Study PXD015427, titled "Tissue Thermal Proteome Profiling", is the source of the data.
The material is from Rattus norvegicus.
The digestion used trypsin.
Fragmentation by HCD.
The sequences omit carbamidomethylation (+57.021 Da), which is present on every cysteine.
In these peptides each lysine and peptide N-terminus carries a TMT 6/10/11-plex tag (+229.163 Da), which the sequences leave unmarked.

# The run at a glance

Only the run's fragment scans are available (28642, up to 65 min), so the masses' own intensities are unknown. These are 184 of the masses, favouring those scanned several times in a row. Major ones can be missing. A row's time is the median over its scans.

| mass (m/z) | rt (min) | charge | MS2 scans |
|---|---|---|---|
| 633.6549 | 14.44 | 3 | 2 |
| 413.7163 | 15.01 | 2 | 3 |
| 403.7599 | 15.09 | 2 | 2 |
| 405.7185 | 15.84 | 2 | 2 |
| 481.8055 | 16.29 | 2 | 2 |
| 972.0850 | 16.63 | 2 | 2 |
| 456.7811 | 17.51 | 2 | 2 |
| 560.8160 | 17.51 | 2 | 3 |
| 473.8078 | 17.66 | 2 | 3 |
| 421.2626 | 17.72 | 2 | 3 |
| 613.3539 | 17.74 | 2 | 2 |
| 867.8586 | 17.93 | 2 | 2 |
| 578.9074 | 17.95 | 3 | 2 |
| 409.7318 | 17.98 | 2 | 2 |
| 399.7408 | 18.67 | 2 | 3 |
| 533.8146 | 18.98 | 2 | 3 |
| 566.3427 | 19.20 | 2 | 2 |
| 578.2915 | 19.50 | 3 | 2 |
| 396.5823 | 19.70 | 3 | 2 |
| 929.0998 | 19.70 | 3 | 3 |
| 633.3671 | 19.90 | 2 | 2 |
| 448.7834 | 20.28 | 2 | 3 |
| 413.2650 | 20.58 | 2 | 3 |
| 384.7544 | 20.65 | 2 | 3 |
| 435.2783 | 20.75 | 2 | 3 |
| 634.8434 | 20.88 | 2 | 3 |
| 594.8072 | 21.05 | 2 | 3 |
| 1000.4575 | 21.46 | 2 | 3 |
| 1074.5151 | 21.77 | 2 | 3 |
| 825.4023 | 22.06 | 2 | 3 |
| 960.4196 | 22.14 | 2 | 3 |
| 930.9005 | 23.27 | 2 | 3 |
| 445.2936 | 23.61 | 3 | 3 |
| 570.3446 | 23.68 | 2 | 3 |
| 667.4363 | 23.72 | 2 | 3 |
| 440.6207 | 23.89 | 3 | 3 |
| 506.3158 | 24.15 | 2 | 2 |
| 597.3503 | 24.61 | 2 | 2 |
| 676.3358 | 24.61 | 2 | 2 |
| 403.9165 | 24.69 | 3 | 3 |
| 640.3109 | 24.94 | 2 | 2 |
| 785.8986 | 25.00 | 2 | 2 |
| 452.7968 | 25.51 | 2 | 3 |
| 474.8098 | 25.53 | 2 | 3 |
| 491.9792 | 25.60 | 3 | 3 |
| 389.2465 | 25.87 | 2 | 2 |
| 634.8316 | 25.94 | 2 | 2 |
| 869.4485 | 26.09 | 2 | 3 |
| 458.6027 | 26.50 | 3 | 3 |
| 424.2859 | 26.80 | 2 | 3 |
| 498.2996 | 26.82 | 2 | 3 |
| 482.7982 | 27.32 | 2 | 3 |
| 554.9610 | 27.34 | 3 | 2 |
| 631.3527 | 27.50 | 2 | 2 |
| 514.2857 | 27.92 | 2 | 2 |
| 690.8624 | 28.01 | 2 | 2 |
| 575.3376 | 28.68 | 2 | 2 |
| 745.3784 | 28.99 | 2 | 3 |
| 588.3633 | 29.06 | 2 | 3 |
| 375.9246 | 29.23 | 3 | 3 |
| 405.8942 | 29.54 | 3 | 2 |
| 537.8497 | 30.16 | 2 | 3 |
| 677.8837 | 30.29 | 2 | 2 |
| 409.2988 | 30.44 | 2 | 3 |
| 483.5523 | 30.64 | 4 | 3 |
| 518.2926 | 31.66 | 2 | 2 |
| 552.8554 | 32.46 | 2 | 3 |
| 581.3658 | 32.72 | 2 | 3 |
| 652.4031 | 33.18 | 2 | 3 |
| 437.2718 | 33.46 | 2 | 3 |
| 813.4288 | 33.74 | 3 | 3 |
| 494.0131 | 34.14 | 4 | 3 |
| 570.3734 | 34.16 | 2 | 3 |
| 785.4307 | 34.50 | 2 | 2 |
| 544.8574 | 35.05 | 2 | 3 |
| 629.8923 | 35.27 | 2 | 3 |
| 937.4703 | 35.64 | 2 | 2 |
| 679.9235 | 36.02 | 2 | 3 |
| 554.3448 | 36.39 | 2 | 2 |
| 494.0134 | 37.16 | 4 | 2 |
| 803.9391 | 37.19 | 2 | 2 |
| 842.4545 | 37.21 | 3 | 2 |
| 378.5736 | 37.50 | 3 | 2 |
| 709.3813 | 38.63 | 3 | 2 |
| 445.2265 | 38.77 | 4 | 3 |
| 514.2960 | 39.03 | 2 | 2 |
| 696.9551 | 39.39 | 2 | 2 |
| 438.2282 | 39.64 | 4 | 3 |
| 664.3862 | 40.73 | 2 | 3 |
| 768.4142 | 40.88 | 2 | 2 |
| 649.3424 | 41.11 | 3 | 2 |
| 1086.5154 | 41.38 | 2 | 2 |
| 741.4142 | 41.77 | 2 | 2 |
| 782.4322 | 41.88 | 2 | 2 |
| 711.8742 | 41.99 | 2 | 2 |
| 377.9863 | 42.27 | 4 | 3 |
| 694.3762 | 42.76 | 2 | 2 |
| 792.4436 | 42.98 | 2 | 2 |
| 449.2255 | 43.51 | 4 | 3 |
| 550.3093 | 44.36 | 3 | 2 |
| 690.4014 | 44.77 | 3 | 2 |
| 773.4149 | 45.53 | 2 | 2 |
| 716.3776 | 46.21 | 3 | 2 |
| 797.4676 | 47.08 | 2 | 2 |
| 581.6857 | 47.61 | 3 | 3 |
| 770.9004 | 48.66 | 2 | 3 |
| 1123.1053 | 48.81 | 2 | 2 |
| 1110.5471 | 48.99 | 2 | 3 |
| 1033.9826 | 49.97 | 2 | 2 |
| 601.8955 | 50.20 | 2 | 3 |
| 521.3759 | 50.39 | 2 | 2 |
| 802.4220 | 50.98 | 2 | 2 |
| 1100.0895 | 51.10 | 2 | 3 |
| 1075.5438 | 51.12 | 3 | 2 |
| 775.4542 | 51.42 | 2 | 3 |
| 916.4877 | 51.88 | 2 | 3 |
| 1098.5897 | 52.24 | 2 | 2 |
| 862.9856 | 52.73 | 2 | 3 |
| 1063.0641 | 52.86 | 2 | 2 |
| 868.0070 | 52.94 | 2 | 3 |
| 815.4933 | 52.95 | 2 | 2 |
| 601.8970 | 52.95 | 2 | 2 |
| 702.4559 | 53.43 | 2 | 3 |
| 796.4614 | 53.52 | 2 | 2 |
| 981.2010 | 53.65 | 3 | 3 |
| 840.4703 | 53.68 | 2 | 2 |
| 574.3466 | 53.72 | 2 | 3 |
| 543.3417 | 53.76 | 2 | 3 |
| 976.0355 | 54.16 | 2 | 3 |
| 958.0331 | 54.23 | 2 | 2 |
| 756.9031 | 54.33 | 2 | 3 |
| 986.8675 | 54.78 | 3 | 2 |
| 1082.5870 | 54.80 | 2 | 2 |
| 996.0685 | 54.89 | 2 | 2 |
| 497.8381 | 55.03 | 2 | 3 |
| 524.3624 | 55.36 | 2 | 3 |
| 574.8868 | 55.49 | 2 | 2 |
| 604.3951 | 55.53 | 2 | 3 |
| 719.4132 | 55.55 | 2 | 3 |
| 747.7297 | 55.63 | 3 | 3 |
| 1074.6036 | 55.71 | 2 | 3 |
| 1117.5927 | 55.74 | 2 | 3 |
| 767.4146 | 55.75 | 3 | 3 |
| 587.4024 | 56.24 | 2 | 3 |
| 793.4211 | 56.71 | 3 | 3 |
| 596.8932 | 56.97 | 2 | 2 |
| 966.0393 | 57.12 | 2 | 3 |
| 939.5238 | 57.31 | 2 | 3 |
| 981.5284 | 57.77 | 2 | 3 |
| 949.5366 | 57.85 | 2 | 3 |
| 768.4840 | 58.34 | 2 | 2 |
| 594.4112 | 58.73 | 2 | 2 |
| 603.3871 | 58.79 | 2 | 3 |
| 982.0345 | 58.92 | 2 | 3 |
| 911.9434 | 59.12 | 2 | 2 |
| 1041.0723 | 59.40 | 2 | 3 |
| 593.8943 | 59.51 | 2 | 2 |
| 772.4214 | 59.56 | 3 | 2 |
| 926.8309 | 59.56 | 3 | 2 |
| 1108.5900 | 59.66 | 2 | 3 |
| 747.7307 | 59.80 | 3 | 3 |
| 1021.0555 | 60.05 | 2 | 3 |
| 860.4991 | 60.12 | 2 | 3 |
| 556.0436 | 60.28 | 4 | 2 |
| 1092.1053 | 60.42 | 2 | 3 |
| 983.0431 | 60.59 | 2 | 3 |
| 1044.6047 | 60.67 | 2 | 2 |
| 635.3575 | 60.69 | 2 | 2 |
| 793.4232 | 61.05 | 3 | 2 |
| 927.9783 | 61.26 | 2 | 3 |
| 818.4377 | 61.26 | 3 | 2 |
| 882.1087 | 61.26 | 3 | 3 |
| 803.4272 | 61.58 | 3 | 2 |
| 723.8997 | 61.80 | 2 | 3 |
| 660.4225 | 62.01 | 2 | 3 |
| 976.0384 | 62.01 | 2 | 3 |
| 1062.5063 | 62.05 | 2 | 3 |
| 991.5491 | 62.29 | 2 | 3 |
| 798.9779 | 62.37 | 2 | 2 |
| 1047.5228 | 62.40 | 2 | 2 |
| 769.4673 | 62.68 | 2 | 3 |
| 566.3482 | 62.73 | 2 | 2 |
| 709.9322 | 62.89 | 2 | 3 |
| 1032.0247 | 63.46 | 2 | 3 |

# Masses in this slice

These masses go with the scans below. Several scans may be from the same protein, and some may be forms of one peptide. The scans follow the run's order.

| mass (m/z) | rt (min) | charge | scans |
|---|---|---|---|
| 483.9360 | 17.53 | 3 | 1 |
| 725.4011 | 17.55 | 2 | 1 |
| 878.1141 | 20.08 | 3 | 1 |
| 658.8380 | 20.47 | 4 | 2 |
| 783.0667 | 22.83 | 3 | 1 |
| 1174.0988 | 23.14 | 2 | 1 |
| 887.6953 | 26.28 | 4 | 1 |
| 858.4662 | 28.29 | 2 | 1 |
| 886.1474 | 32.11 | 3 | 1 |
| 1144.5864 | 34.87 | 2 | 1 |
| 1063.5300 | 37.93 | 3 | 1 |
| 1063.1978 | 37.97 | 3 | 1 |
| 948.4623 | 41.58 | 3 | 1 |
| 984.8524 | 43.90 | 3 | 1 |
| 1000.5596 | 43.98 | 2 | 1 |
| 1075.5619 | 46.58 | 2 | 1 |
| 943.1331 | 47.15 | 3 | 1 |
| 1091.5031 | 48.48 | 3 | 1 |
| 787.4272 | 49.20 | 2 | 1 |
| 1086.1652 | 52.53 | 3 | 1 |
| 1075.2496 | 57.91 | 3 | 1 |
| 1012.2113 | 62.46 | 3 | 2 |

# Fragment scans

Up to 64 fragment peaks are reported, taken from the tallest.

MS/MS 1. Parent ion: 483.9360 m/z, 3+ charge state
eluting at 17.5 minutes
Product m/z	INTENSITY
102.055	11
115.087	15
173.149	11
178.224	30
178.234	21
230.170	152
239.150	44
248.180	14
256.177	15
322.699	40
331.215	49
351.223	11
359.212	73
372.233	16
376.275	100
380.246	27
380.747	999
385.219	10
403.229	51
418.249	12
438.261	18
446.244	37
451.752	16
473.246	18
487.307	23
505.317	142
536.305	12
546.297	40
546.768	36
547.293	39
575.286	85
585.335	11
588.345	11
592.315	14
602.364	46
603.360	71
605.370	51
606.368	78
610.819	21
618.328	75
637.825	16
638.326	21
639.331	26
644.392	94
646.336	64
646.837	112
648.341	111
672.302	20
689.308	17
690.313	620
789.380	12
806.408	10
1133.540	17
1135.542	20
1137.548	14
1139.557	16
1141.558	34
Ions assigned: y1 (376.275), y2 (505.317), y3++ (331.215), y4++ (380.747), y5++ (438.261), y7++ (546.297), b1 (359.212), b2 (446.244), b3 (575.286), b4 (690.313), b5 (789.380), b6++ (473.246), y2-H2O (487.307), y3-NH3 (644.392), y3-NH3++ (322.699), y4-NH3++ (372.233), b4-H2O (672.302), a2 (418.249), a3 (547.293), internal-VR (256.177), internal-VRE (385.219), E immonium (102.055), intact tag (230.170)
Candidates, best first:
#1 ESEDVREK	99%
From: A-kinase anchor protein 12 (Akap12, Q5QD51)

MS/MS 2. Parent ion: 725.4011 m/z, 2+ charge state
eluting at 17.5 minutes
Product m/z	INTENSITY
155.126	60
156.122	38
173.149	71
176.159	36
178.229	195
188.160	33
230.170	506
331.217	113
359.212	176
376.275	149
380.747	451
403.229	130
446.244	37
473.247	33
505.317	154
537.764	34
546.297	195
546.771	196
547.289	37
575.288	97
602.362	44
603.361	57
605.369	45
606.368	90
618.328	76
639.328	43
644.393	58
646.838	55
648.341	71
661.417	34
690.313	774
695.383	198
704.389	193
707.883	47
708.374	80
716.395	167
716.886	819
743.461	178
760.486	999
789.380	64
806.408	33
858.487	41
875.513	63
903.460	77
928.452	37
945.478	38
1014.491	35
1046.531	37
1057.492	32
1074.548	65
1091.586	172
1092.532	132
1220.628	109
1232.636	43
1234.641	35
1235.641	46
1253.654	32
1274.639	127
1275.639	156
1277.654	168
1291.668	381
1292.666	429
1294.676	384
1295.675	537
The same neutral mass as scan 1, at another charge and at about the same time. Shared peaks include scan 1's b3, b4, b5, b6++, y1, y2, y4++ and y7++.
Ions assigned: y1 (376.275), y2 (505.317), y3 (661.417), y4 (760.486), y4++ (380.747), y5 (875.513), y7 (1091.586), y7++ (546.297), b1 (359.212), b2 (446.244), b3 (575.288), b4 (690.313), b5 (789.380), b6 (945.478), b6++ (473.247), b7++ (537.764), y3-NH3 (644.393), y4-NH3 (743.461), y5-NH3 (858.487), b6-NH3 (928.452), b7-NH3 (1057.492), a1 (331.217), a3 (547.289), prec-H2O++ (716.395), prec-NH3++ (716.886), intact tag (230.170)
Candidates, best first:
#1 ESEDVREK	99%
From: A-kinase anchor protein 12 (Akap12, Q5QD51)

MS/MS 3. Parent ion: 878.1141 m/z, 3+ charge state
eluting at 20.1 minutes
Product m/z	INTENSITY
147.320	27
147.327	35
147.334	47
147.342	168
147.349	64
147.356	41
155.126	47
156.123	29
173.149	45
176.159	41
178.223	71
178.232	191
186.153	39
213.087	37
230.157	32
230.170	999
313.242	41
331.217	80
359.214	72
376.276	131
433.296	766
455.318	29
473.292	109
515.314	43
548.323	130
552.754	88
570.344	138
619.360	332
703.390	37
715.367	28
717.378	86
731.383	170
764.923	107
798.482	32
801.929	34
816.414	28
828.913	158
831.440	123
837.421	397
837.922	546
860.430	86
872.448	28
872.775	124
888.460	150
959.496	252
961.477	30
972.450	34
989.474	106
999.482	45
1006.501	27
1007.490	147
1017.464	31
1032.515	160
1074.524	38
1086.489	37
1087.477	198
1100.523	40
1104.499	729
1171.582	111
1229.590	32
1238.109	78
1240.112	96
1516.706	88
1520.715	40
Ions assigned: y1 (376.276), y2 (433.296), y3 (548.323), y4 (619.360), y6 (831.440), y7 (888.460), y8 (959.496), y9 (1074.524), y10 (1171.582), y11++ (764.923), b1 (359.214), b2 (515.314), b4 (731.383), b5 (860.430), b6 (989.474), b7 (1104.499), b7++ (552.754), b10++ (837.421), b14++ (1007.490), b16++ (1100.523), b6-NH3 (972.450), b7-H2O (1086.489), b7-NH3 (1087.477), b10-NH3++ (828.913), a1 (331.217), a4 (703.390), a6 (961.477), internal-PD (213.087), internal-KP (455.318), internal-DK (473.292), internal-DKP (570.344), intact tag (230.170), b10++ isotope (837.922)
Candidates, best first:
#1 ERSEEEDKPDAGPDADGK	99%
From: A-kinase anchor protein 12 (Akap12, Q5QD51)

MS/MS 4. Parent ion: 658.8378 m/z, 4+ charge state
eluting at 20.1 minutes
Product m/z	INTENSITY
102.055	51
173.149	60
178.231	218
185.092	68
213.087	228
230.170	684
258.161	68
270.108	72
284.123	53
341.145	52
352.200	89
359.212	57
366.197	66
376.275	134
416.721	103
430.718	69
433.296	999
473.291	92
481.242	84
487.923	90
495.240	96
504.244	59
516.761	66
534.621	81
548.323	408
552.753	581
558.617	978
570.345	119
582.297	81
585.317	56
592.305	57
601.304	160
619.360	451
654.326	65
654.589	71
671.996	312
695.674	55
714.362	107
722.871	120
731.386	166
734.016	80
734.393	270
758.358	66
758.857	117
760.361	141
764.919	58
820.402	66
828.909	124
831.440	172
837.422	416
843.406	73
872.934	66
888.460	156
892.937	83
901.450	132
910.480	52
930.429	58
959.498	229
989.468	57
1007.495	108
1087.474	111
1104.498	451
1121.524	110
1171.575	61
Same neutral mass as scan 3, at another charge and at about the same time. The peaks in common include scan 3's y2, y3, y4, y6, y7, y8, y10 and y11++.
Ions assigned: y1 (376.275), y2 (433.296), y3 (548.323), y4 (619.360), y5 (734.393), y6 (831.440), y7 (888.460), y8 (959.498), y10 (1171.575), y11++ (764.919), b1 (359.212), b2++ (258.161), b4 (731.386), b4++ (366.197), b5++ (430.718), b6 (989.468), b6++ (495.240), b7 (1104.498), b7++ (552.753), b8+++ (487.923), b10++ (837.422), b10+++ (558.617), b11++ (872.934), b11+++ (582.297), b12++ (901.450), b12+++ (601.304), b14++ (1007.495), b14+++ (671.996), b15+++ (695.674), b16+++ (734.016), b3-NH3 (585.317), b4-NH3 (714.362), b5-NH3 (843.406), b7-NH3 (1087.474), b8-NH3++ (722.871), b10-NH3++ (828.909), b12-NH3++ (892.937), internal-PD-CO (185.092), internal-PD (213.087), internal-GPD (270.108), internal-PDA (284.123), internal-PDAG (341.145), internal-DK (473.291), internal-DKP (570.345), E immonium (102.055), intact tag (230.170)
Candidates, best first:
#1 ERSEEEDKPDAGPDADGK	99%
From: A-kinase anchor protein 12 (Akap12, Q5QD51)

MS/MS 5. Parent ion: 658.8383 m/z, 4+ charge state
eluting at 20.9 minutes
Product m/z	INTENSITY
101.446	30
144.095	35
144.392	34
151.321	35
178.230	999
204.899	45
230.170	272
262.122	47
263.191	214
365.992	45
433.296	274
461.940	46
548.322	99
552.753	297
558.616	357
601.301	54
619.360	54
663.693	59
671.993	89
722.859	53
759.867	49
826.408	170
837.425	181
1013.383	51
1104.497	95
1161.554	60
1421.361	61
Same precursor as scan 4. The peaks in common include that scan's b7++, b10++, b10+++, b12+++, b14+++, y2, y3 and y4.
Ions assigned: y2 (433.296), y3 (548.322), y4 (619.360), b7 (1104.497), b7++ (552.753), b10++ (837.425), b10+++ (558.616), b12+++ (601.301), b14+++ (671.993), intact tag (230.170)
Candidates, best first:
#1 ERSEEEDKPDAGPDADGK	90%
From: A-kinase anchor protein 12 (Akap12, Q5QD51)

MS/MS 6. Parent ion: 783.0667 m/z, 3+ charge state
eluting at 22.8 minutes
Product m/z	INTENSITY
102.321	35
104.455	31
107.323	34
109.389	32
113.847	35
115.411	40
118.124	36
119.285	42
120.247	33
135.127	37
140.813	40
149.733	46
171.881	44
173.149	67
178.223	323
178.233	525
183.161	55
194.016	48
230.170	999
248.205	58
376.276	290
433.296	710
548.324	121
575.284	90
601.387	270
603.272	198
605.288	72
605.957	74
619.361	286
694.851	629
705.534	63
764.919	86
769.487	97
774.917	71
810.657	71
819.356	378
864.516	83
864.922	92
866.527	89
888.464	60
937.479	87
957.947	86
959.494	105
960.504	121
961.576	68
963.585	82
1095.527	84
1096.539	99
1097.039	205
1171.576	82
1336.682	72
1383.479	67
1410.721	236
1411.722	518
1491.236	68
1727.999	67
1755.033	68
Compared with scan 3, the neutral mass is about 285.14 Da lighter. The peaks in common include that scan's y1, y2, y3, y4, y7, y8, y10 and y11++. Moved by the same mass, divided by the ion's charge: scan 3's b5 to 575.284 (b3 here), b7 to 819.356 (b5 here), b10++ to 694.851 (b8++ here), b14++ to 864.922 (b12++ here), b16++ to 957.947 (b14++ here).
Ions assigned: y1 (376.276), y2 (433.296), y3 (548.324), y4 (619.361), y7 (888.464), y8 (959.494), y10 (1171.576), y11++ (764.919), b3 (575.284), b5 (819.356), b8++ (694.851), b12++ (864.922), b14++ (957.947), intact tag (230.170), y8 isotope (960.504)
Candidates, best first:
#1 SEEEDKPDAGPDADGK	99%
From: A-kinase anchor protein 12 (Akap12, Q5QD51)

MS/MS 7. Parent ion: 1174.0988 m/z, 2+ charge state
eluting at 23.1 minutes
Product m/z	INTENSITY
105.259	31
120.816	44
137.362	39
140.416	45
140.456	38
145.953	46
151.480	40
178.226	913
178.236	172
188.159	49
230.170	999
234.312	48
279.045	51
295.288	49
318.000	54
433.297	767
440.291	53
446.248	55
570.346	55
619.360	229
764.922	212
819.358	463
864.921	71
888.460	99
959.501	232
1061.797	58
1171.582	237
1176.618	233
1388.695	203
The same neutral mass as scan 6, in a different charge state and at about the same time. Recurring here: that scan's b5, b12++, y2, y4, y7, y8, y10 and y11++.
Ions assigned: y2 (433.297), y4 (619.360), y7 (888.460), y8 (959.501), y10 (1171.582), y11++ (764.922), b2 (446.248), b5 (819.358), b6 (1176.618), b8 (1388.695), b12++ (864.921), internal-DKP (570.346), intact tag (230.170)
Candidates, best first:
#1 SEEEDKPDAGPDADGK	90%
From: A-kinase anchor protein 12 (Akap12, Q5QD51)

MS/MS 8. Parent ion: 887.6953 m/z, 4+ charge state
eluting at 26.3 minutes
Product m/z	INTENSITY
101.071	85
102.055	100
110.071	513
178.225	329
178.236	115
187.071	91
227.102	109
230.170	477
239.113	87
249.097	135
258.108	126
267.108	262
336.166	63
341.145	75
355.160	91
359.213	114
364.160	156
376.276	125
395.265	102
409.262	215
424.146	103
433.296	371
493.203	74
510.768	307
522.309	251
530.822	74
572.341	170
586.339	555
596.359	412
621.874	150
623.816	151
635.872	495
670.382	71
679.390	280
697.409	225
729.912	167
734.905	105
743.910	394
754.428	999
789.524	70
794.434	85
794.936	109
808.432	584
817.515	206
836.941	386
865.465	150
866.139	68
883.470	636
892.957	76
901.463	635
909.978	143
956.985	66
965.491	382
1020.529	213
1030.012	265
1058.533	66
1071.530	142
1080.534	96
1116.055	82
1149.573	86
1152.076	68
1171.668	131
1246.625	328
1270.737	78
Ions assigned: y1 (376.276), y2 (433.296), y3 (596.359), y4 (697.409), y5 (754.428), y6 (883.470), y7 (1020.529), y7++ (510.768), y8 (1149.573), y9 (1246.625), y9++ (623.816), b1 (359.213), b3 (817.515), b3++ (409.262), b5++ (522.309), b6 (1171.668), b6++ (586.339), b7 (1270.737), b7++ (635.872), b8++ (679.390), b9++ (743.910), b10++ (808.432), b11++ (836.941), b12++ (901.463), b13++ (965.491), b14++ (1030.012), b15++ (1080.534), b16++ (1116.055), y6-H2O (865.465), b8-H2O++ (670.382), b9-H2O++ (734.905), b12-NH3++ (892.957), b13-NH3++ (956.985), b15-H2O++ (1071.530), a3 (789.524), internal-EG (187.071), internal-PE (227.102), internal-EH-CO (239.113), internal-EH-H2O (249.097), internal-EQ (258.108), internal-EH (267.108), internal-PEQ (355.160), internal-PEH (364.160), internal-PEHE (493.203), Q immonium (101.071), E immonium (102.055), H immonium (110.071), intact tag (230.170)
Candidates, best first:
#1 ETKPEQVSEEGEQETAAPEHEGTYGK	99%
From: A-kinase anchor protein 12 (Akap12, Q5QD51)

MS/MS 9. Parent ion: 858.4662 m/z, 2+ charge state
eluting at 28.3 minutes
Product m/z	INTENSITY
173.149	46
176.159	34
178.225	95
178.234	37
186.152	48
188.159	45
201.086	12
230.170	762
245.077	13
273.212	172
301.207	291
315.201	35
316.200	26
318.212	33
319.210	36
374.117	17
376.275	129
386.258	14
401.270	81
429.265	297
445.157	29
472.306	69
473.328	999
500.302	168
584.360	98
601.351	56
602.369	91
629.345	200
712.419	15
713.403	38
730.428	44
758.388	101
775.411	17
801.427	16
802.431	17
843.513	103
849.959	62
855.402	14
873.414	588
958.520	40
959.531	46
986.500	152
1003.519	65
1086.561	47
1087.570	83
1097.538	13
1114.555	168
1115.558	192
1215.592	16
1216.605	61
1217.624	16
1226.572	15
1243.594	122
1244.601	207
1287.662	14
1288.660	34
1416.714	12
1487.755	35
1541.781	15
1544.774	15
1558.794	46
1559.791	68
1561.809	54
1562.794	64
Ions assigned: y1 (376.275), y2 (473.328), y3 (602.369), y4 (730.428), y5 (843.513), y9 (1287.662), b1 (301.207), b2 (429.265), b3 (500.302), b4 (629.345), b5 (758.388), b6 (873.414), b7 (986.500), b8 (1114.555), b9 (1243.594), y3-H2O (584.360), y4-H2O (712.419), y4-NH3 (713.403), b6-H2O (855.402), b8-NH3 (1097.538), b9-NH3 (1226.572), a1 (273.212), a2 (401.270), a3 (472.306), a4 (601.351), a8 (1086.561), internal-AE (201.086), internal-ED (245.077), internal-EED (374.117), internal-AEED (445.157), intact tag (230.170), b8 isotope (1115.558)
Candidates, best first:
#1 AQAEEDLQEPK	99%
From: A-kinase anchor protein 12 (Akap12, Q5QD51)

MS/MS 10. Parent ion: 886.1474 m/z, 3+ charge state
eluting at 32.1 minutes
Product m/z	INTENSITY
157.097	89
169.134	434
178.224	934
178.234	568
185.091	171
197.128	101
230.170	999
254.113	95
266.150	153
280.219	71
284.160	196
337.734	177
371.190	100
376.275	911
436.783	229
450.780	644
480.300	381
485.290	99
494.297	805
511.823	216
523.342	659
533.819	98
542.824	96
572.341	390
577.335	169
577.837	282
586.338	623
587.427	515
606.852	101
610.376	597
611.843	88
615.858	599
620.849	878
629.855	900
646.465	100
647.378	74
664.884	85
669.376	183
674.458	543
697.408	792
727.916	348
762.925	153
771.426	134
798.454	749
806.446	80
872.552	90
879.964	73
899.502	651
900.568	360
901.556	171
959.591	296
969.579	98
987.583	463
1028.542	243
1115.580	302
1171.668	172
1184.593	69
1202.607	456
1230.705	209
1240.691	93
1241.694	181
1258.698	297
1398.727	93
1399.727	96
Ions assigned: y1 (376.275), y2 (523.342), y3 (610.376), y4 (697.408), y5 (798.454), y6 (899.502), y7 (1028.542), y8 (1115.580), y9 (1202.607), y11 (1398.727), b1 (587.427), b2 (674.458), b2++ (337.734), b4++ (450.780), b5 (987.583), b5++ (494.297), b6++ (542.824), b7 (1171.668), b7++ (586.338), b8 (1258.698), b8++ (629.855), b10++ (727.916), b11++ (771.426), y9-H2O (1184.593), b5-H2O (969.579), b5-H2O++ (485.290), b6-H2O++ (533.819), b7-H2O++ (577.335), b8-H2O (1240.691), b8-H2O++ (620.849), b9-H2O++ (669.376), b11-NH3++ (762.925), a2 (646.465), a5 (959.591), a8 (1230.705), internal-SP-CO (157.097), internal-PV-CO (169.134), internal-SP (185.091), internal-PV (197.128), internal-SPV-H2O (266.150), internal-SPV (284.160), internal-SSPV (371.190), intact tag (230.170), y11 isotope (1399.727)
Candidates, best first:
#1 KSPESPSSPVSSETTSSFK	99%
From: A-kinase anchor protein 12 (Akap12, Q5QD51)

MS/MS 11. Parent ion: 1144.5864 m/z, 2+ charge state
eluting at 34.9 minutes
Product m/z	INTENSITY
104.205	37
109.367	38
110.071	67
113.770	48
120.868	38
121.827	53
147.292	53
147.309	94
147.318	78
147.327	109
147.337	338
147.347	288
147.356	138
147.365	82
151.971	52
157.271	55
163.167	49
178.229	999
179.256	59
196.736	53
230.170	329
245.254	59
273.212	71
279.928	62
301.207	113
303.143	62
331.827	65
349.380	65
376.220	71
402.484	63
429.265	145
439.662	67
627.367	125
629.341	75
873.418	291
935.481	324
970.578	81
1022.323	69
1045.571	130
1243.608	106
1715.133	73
Against scan 9, the neutral mass is about 572.24 Da heavier. Recurring here: that scan's b1, b2, b4, b6 and b9. Moved by the same mass: that scan's y2 to 1045.571 (y8 here).
Ions assigned: y8 (1045.571), b1 (301.207), b2 (429.265), b4 (629.341), b6 (873.418), b9 (1243.608), b13++ (935.481), a1 (273.212), internal-PKGD (627.367), intact tag (230.170)
Candidates, best first:
#1 AQAEEDLQEPKGDLAES	90%
From: A-kinase anchor protein 12 (Akap12, Q5QD51)

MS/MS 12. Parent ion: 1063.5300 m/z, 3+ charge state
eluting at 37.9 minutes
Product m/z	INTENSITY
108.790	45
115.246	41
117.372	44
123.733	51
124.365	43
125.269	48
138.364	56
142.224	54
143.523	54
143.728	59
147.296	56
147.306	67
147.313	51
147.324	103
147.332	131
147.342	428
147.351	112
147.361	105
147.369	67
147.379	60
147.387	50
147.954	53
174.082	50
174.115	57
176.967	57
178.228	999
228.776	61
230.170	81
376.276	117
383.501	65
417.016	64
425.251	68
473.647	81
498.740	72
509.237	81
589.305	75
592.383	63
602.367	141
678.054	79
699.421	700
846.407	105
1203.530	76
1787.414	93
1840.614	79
Ions assigned: y1 (376.276), y3 (602.367), y4 (699.421), b3 (589.305), b5 (846.407), b10 (1203.530), intact tag (230.170)
Candidates, best first:
#1 TEEEQGGGGEAEGGVVVEGTGESLPPEK picked at isotope +2	60%
From: A-kinase anchor protein 12 (Akap12, Q5QD51), if the peptide is right

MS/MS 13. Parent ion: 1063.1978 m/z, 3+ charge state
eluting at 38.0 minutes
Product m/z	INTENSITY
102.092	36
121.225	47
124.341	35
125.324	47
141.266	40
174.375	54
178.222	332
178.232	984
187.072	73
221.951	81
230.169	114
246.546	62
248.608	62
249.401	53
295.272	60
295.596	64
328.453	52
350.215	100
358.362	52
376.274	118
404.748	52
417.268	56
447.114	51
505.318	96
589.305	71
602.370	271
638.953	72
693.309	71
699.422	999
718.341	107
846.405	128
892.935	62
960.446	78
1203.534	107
Ions assigned: y1 (376.274), y2 (505.318), y3 (602.370), y4 (699.422), y4++ (350.215), b3 (589.305), b4 (718.341), b5 (846.405), b7 (960.446), b10 (1203.534), internal-GE (187.072), intact tag (230.169)
Candidates, best first:
#1 TEEEQGGGGEAEGGVVVEGTGESLPPEK picked at isotope +1	90%
From: A-kinase anchor protein 12 (Akap12, Q5QD51)

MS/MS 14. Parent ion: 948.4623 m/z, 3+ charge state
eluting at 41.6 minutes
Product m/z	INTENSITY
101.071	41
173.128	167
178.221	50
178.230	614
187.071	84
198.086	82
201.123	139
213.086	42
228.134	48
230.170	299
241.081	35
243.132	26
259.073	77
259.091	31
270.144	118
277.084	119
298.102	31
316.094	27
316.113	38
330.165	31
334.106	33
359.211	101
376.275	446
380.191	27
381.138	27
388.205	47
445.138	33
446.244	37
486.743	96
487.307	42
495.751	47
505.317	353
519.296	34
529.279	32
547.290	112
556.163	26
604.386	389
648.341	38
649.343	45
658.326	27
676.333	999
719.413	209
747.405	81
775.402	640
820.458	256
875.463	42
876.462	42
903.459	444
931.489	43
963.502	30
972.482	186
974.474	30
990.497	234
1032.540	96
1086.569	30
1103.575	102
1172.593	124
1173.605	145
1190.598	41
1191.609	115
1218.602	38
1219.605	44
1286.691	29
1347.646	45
Ions assigned: y1 (376.275), y2 (505.317), y3 (604.386), y4 (719.413), y5 (820.458), b1 (359.211), b2 (446.244), b3 (547.290), b4 (676.333), b5 (775.402), b6 (903.459), b7 (990.497), b8 (1103.575), b9 (1190.598), y2-H2O (487.307), y6-H2O (931.489), y7-CH4SO (1032.540), y9-CH4SO (1218.602), y10-CH4SO (1347.646), b3-H2O (529.279), b4-H2O (658.326), b7-H2O (972.482), b9-H2O (1172.593), a3 (519.296), a4 (648.341), a5 (747.405), a6 (875.463), internal-SL-CO (173.128), internal-EG (187.071), internal-SL (201.123), internal-VQ (228.134), internal-EE-H2O (241.081), internal-LE (243.132), internal-EM(+15.99)-H2O (259.073), internal-EE (259.091), internal-EM(+15.99) (277.084), internal-EEG-H2O (298.102), internal-GEM(+15.99)-H2O (316.094), internal-EEG (316.113), internal-TEV (330.165), internal-GEM(+15.99) (334.106), Q immonium (101.071), intact tag (230.170), a6 isotope (876.462), b9-H2O isotope (1173.605), y9-CH4SO isotope (1219.605)
Candidates, best first:
#1 ESTEVQSLSLEEGEM(+15.99)ETDVEK	99%
From: A-kinase anchor protein 12 (Akap12, Q5QD51)

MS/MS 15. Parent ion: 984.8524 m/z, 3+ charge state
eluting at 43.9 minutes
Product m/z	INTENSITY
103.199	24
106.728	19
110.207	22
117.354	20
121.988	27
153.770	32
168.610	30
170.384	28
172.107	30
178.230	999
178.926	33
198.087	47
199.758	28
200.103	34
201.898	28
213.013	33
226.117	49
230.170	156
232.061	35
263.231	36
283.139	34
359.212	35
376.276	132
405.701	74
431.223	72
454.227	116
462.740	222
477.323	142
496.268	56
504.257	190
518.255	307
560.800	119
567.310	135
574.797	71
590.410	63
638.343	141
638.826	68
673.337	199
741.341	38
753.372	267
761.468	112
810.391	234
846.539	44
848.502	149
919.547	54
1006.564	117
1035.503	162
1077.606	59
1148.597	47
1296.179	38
Ions assigned: y1 (376.276), y2 (477.323), y3 (590.410), y5 (761.468), y6 (848.502), y7 (919.547), y8 (1006.564), y9 (1077.606), b1 (359.212), b2 (496.268), b3 (567.310), b4 (638.343), b5 (753.372), b6 (810.391), b6++ (405.701), b7++ (454.227), b8 (1035.503), b8++ (518.255), b9 (1148.597), b9++ (574.797), b10++ (638.826), b11-H2O++ (673.337), internal-AQ-CO (172.107), internal-AQ (200.103), internal-PQ (226.117), internal-GPQ (283.139), intact tag (230.170)
Candidates, best first:
#1 EHAADGPQLQSLAQAEASASGNLTK	99%
From: A-kinase anchor protein 12 (Akap12, Q5QD51)

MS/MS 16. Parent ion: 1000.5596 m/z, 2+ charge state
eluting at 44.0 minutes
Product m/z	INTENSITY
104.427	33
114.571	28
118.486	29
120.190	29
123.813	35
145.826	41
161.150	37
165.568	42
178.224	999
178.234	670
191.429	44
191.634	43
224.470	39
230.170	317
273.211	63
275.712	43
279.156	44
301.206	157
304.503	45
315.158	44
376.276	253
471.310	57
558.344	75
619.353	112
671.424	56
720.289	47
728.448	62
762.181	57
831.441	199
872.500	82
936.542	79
Ions assigned: y1 (376.276), y3 (619.353), y5 (831.441), b1 (301.206), b3 (471.310), b4 (558.344), b5 (671.424), b6 (728.448), b8 (872.500), a1 (273.211), intact tag (230.170)
Candidates, best first:
#1 ALGSLGGSPSLPDQDK	99%
From: A-kinase anchor protein 12 (Akap12, Q5QD51)

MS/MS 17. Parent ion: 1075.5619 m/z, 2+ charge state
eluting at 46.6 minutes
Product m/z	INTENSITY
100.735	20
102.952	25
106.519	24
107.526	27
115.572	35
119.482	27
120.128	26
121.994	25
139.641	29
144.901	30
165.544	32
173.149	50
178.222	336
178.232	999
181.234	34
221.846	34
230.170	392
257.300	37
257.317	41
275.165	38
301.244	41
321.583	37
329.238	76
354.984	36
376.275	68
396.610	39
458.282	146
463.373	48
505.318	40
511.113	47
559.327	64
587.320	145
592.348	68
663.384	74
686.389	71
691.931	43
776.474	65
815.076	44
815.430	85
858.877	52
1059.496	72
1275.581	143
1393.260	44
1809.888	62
Ions assigned: y1 (376.275), y2 (505.318), y3 (592.348), y4 (663.384), y5 (776.474), b1 (329.238), b2 (458.282), b3 (587.320), b4 (686.389), b5 (815.430), b7 (1059.496), b9 (1275.581), a1 (301.244), a3 (559.327), intact tag (230.170)
Candidates, best first:
#1 VEEVEEDSEVLASEK	99%
From: A-kinase anchor protein 12 (Akap12, Q5QD51)

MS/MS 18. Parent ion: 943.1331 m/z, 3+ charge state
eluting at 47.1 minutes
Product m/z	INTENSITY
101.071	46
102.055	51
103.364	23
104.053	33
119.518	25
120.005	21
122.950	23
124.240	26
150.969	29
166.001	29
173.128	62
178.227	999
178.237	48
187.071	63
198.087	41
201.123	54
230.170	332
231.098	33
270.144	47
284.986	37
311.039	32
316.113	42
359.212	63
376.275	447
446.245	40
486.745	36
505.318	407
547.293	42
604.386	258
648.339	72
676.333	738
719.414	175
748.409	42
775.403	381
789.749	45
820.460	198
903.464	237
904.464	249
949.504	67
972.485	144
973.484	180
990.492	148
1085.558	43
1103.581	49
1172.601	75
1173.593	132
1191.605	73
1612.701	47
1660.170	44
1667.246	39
Against scan 14, the neutral mass is about 15.99 Da lighter. Recurring here: scan 14's b6, b7, b8, y1, y2, y3, y4 and y5.
Ions assigned: y1 (376.275), y2 (505.318), y3 (604.386), y4 (719.414), y5 (820.460), y6 (949.504), b1 (359.212), b2 (446.245), b3 (547.293), b4 (676.333), b5 (775.403), b6 (903.464), b7 (990.492), b8 (1103.581), b7-H2O (972.485), b8-H2O (1085.558), b9-H2O (1172.601), b9-NH3 (1173.593), a4 (648.339), internal-SL-CO (173.128), internal-EG (187.071), internal-SL (201.123), internal-TE (231.098), internal-EEG (316.113), Q immonium (101.071), E immonium (102.055), M immonium (104.053), intact tag (230.170), b6 isotope (904.464)
Candidates, best first:
#1 ESTEVQSLSLEEGEMETDVEK	99%
From: A-kinase anchor protein 12 (Akap12, Q5QD51)

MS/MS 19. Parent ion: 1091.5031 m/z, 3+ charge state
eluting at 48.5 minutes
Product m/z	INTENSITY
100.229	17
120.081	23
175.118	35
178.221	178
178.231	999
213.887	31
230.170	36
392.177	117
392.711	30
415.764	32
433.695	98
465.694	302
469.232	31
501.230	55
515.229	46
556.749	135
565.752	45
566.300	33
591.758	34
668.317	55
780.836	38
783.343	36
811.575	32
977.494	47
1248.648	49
Ions assigned: y1 (175.118), y9 (977.494), y12 (1248.648), b4 (668.317), b5 (783.343), b5++ (392.177), b6++ (465.694), b7++ (515.229), b8++ (565.752), b12++ (780.836), b8-H2O++ (556.749), F immonium (120.081), intact tag (230.170)
Candidates, best first:
#1 DAHDDM(+15.99)VTSEVDFTSEAVTATETSEALR	90%
From: A-kinase anchor protein 12 (Akap12, Q5QD51)

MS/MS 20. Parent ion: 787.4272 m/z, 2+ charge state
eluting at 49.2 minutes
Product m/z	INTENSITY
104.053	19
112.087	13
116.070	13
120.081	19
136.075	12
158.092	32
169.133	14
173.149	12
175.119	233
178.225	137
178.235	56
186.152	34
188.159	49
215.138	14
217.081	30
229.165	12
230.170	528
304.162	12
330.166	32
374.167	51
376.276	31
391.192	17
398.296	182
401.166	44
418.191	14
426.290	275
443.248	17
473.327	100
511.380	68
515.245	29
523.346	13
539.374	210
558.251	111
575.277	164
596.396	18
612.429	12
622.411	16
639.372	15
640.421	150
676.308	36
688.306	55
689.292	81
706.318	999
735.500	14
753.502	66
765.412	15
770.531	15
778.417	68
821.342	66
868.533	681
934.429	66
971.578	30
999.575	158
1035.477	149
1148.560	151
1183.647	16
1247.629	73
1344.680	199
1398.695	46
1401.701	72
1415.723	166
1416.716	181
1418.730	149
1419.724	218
Ions assigned: y1 (175.119), y2 (304.162), y3 (391.192), y5 (575.277), y6 (706.318), y7 (821.342), y8 (934.429), y9 (1035.477), y10 (1148.560), y11 (1247.629), b2 (426.290), b3 (539.374), b4 (640.421), b5 (753.502), b6 (868.533), b7 (999.575), b9 (1183.647), y1-NH3 (158.092), y3-NH3 (374.167), y5-NH3 (558.251), y6-H2O (688.306), y6-NH3 (689.292), b4-H2O (622.411), b5-H2O (735.500), a2 (398.296), a3 (511.380), a4 (612.429), a7 (971.578), prec-H2O++ (778.417), internal-LT (215.138), internal-SE (217.081), internal-TLD (330.166), internal-PSSE (401.166), internal-LTLD (443.248), M immonium (104.053), R-NH3 immonium (112.087), intact tag (230.170)
Candidates, best first:
#1 PVLTLDMPSSER	99%
From: A-kinase anchor protein 12 (Akap12, Q5QD51)

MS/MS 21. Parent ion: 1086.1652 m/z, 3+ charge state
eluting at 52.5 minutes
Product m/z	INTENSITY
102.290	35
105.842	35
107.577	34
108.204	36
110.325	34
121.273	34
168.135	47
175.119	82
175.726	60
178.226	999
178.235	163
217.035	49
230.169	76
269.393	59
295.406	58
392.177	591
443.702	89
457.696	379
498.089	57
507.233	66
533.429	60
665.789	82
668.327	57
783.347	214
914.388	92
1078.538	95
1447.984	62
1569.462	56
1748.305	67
Relative to scan 19, this peptide measures about 16.01 Da lighter. The peaks in common include that scan's b4, b5, b5++ and y1. Moved by the same mass, divided by the ion's charge: scan 19's b6++ to 457.696, b7++ to 507.233.
Ions assigned: y1 (175.119), y10 (1078.538), b4 (668.327), b5 (783.347), b5++ (392.177), b6 (914.388), b6++ (457.696), b7++ (507.233), b10++ (665.789), intact tag (230.169)
Candidates, best first:
#1 DAHDDMVTSEVDFTSEAVTATETSEALR	90%
From: A-kinase anchor protein 12 (Akap12, Q5QD51)

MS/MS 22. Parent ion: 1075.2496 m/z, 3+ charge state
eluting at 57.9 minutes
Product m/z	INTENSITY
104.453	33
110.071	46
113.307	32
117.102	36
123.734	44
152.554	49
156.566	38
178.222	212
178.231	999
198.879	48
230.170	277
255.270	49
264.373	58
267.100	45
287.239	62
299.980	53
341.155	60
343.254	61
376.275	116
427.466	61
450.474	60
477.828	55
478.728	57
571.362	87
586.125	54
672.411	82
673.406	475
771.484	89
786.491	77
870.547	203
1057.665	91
Ions assigned: y1 (376.275), y4 (673.406), y5 (786.491), b3 (571.362), b4 (672.411), b5 (771.484), b6 (870.547), H immonium (110.071), intact tag (230.170)
Candidates, best first:
#1 VIETVVISETGESPECVGAHLLPAEK picked at isotope +1	90%
From: A-kinase anchor protein 12 (Akap12, Q5QD51)

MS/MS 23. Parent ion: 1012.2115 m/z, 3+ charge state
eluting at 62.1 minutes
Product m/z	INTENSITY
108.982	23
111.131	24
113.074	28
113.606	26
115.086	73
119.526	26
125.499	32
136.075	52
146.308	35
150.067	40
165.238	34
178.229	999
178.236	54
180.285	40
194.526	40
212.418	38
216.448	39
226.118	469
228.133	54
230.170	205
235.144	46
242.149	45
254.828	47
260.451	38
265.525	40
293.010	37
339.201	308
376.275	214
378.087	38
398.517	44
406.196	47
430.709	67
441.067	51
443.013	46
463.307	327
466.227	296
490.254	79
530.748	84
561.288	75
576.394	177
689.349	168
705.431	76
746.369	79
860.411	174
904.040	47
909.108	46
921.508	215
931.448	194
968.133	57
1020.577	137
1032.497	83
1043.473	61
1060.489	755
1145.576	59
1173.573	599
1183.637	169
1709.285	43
Ions assigned: y1 (376.275), y2 (463.307), y3 (576.394), y4 (705.431), y6 (921.508), y7 (1020.577), y8 (1183.637), b2 (490.254), b3 (561.288), b4 (689.349), b5 (746.369), b6 (860.411), b7 (931.448), b8 (1060.489), b9 (1173.573), b8-NH3 (1043.473), a8 (1032.497), a9 (1145.576), internal-PQ (226.118), internal-GAV (228.133), internal-QL (242.149), internal-LPQ (339.201), Y immonium (136.075), intact tag (230.170)
Candidates, best first:
#1 MEAQGNAELPQLLGAVYVSEELSK	99%
From: A-kinase anchor protein 12 (Akap12, Q5QD51)

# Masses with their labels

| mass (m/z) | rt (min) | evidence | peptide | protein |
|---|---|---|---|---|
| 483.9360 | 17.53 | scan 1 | ESEDVREK | Akap12 |
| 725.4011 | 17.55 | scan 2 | ESEDVREK | Akap12 |
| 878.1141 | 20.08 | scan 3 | ERSEEEDKPDAGPDADGK | Akap12 |
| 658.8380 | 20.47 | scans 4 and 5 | ERSEEEDKPDAGPDADGK | Akap12 |
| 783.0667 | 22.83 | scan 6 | SEEEDKPDAGPDADGK | Akap12 |
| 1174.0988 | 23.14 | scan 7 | SEEEDKPDAGPDADGK | Akap12 |
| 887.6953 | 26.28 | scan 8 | ETKPEQVSEEGEQETAAPEHEGTYGK | Akap12 |
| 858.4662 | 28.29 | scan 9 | AQAEEDLQEPK | Akap12 |
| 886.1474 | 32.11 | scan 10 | KSPESPSSPVSSETTSSFK | Akap12 |
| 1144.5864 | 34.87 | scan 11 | AQAEEDLQEPKGDLAES | Akap12 |
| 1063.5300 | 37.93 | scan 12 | TEEEQGGGGEAEGGVVVEGTGESLPPEK picked at isotope +2 (uncertain) | Akap12, if the peptide is right |
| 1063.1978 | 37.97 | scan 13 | TEEEQGGGGEAEGGVVVEGTGESLPPEK picked at isotope +1 | Akap12 |
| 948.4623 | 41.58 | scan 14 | ESTEVQSLSLEEGEM(+15.99)ETDVEK | Akap12 |
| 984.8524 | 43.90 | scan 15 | EHAADGPQLQSLAQAEASASGNLTK | Akap12 |
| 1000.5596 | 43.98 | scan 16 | ALGSLGGSPSLPDQDK | Akap12 |
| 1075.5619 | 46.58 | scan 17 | VEEVEEDSEVLASEK | Akap12 |
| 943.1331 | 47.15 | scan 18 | ESTEVQSLSLEEGEMETDVEK | Akap12 |
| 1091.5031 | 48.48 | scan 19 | DAHDDM(+15.99)VTSEVDFTSEAVTATETSEALR | Akap12 |
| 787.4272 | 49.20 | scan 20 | PVLTLDMPSSER | Akap12 |
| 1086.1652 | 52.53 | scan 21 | DAHDDMVTSEVDFTSEAVTATETSEALR | Akap12 |
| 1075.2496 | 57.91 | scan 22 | VIETVVISETGESPECVGAHLLPAEK picked at isotope +1 | Akap12 |
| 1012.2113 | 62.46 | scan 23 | MEAQGNAELPQLLGAVYVSEELSK | Akap12 |

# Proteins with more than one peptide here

- Scans 1, 2, 3, 4, 5, 6, 7, 8, 9, 10, 11, 13, 14, 15, 16, 17, 18, 19, 20, 21, 22 and 23: 16 peptides of A-kinase anchor protein 12 (Akap12, Q5QD51). These scans cover residues 93-100, 267-285, 405-432, 843-866, 938-965, 1052-1066, 1281-1301, 1305-1342, 1345-1360, 1385-1410, 1464-1481, 1611-1635 and 1671-1687 of its 1687 residues. Scan 12 may belong here too.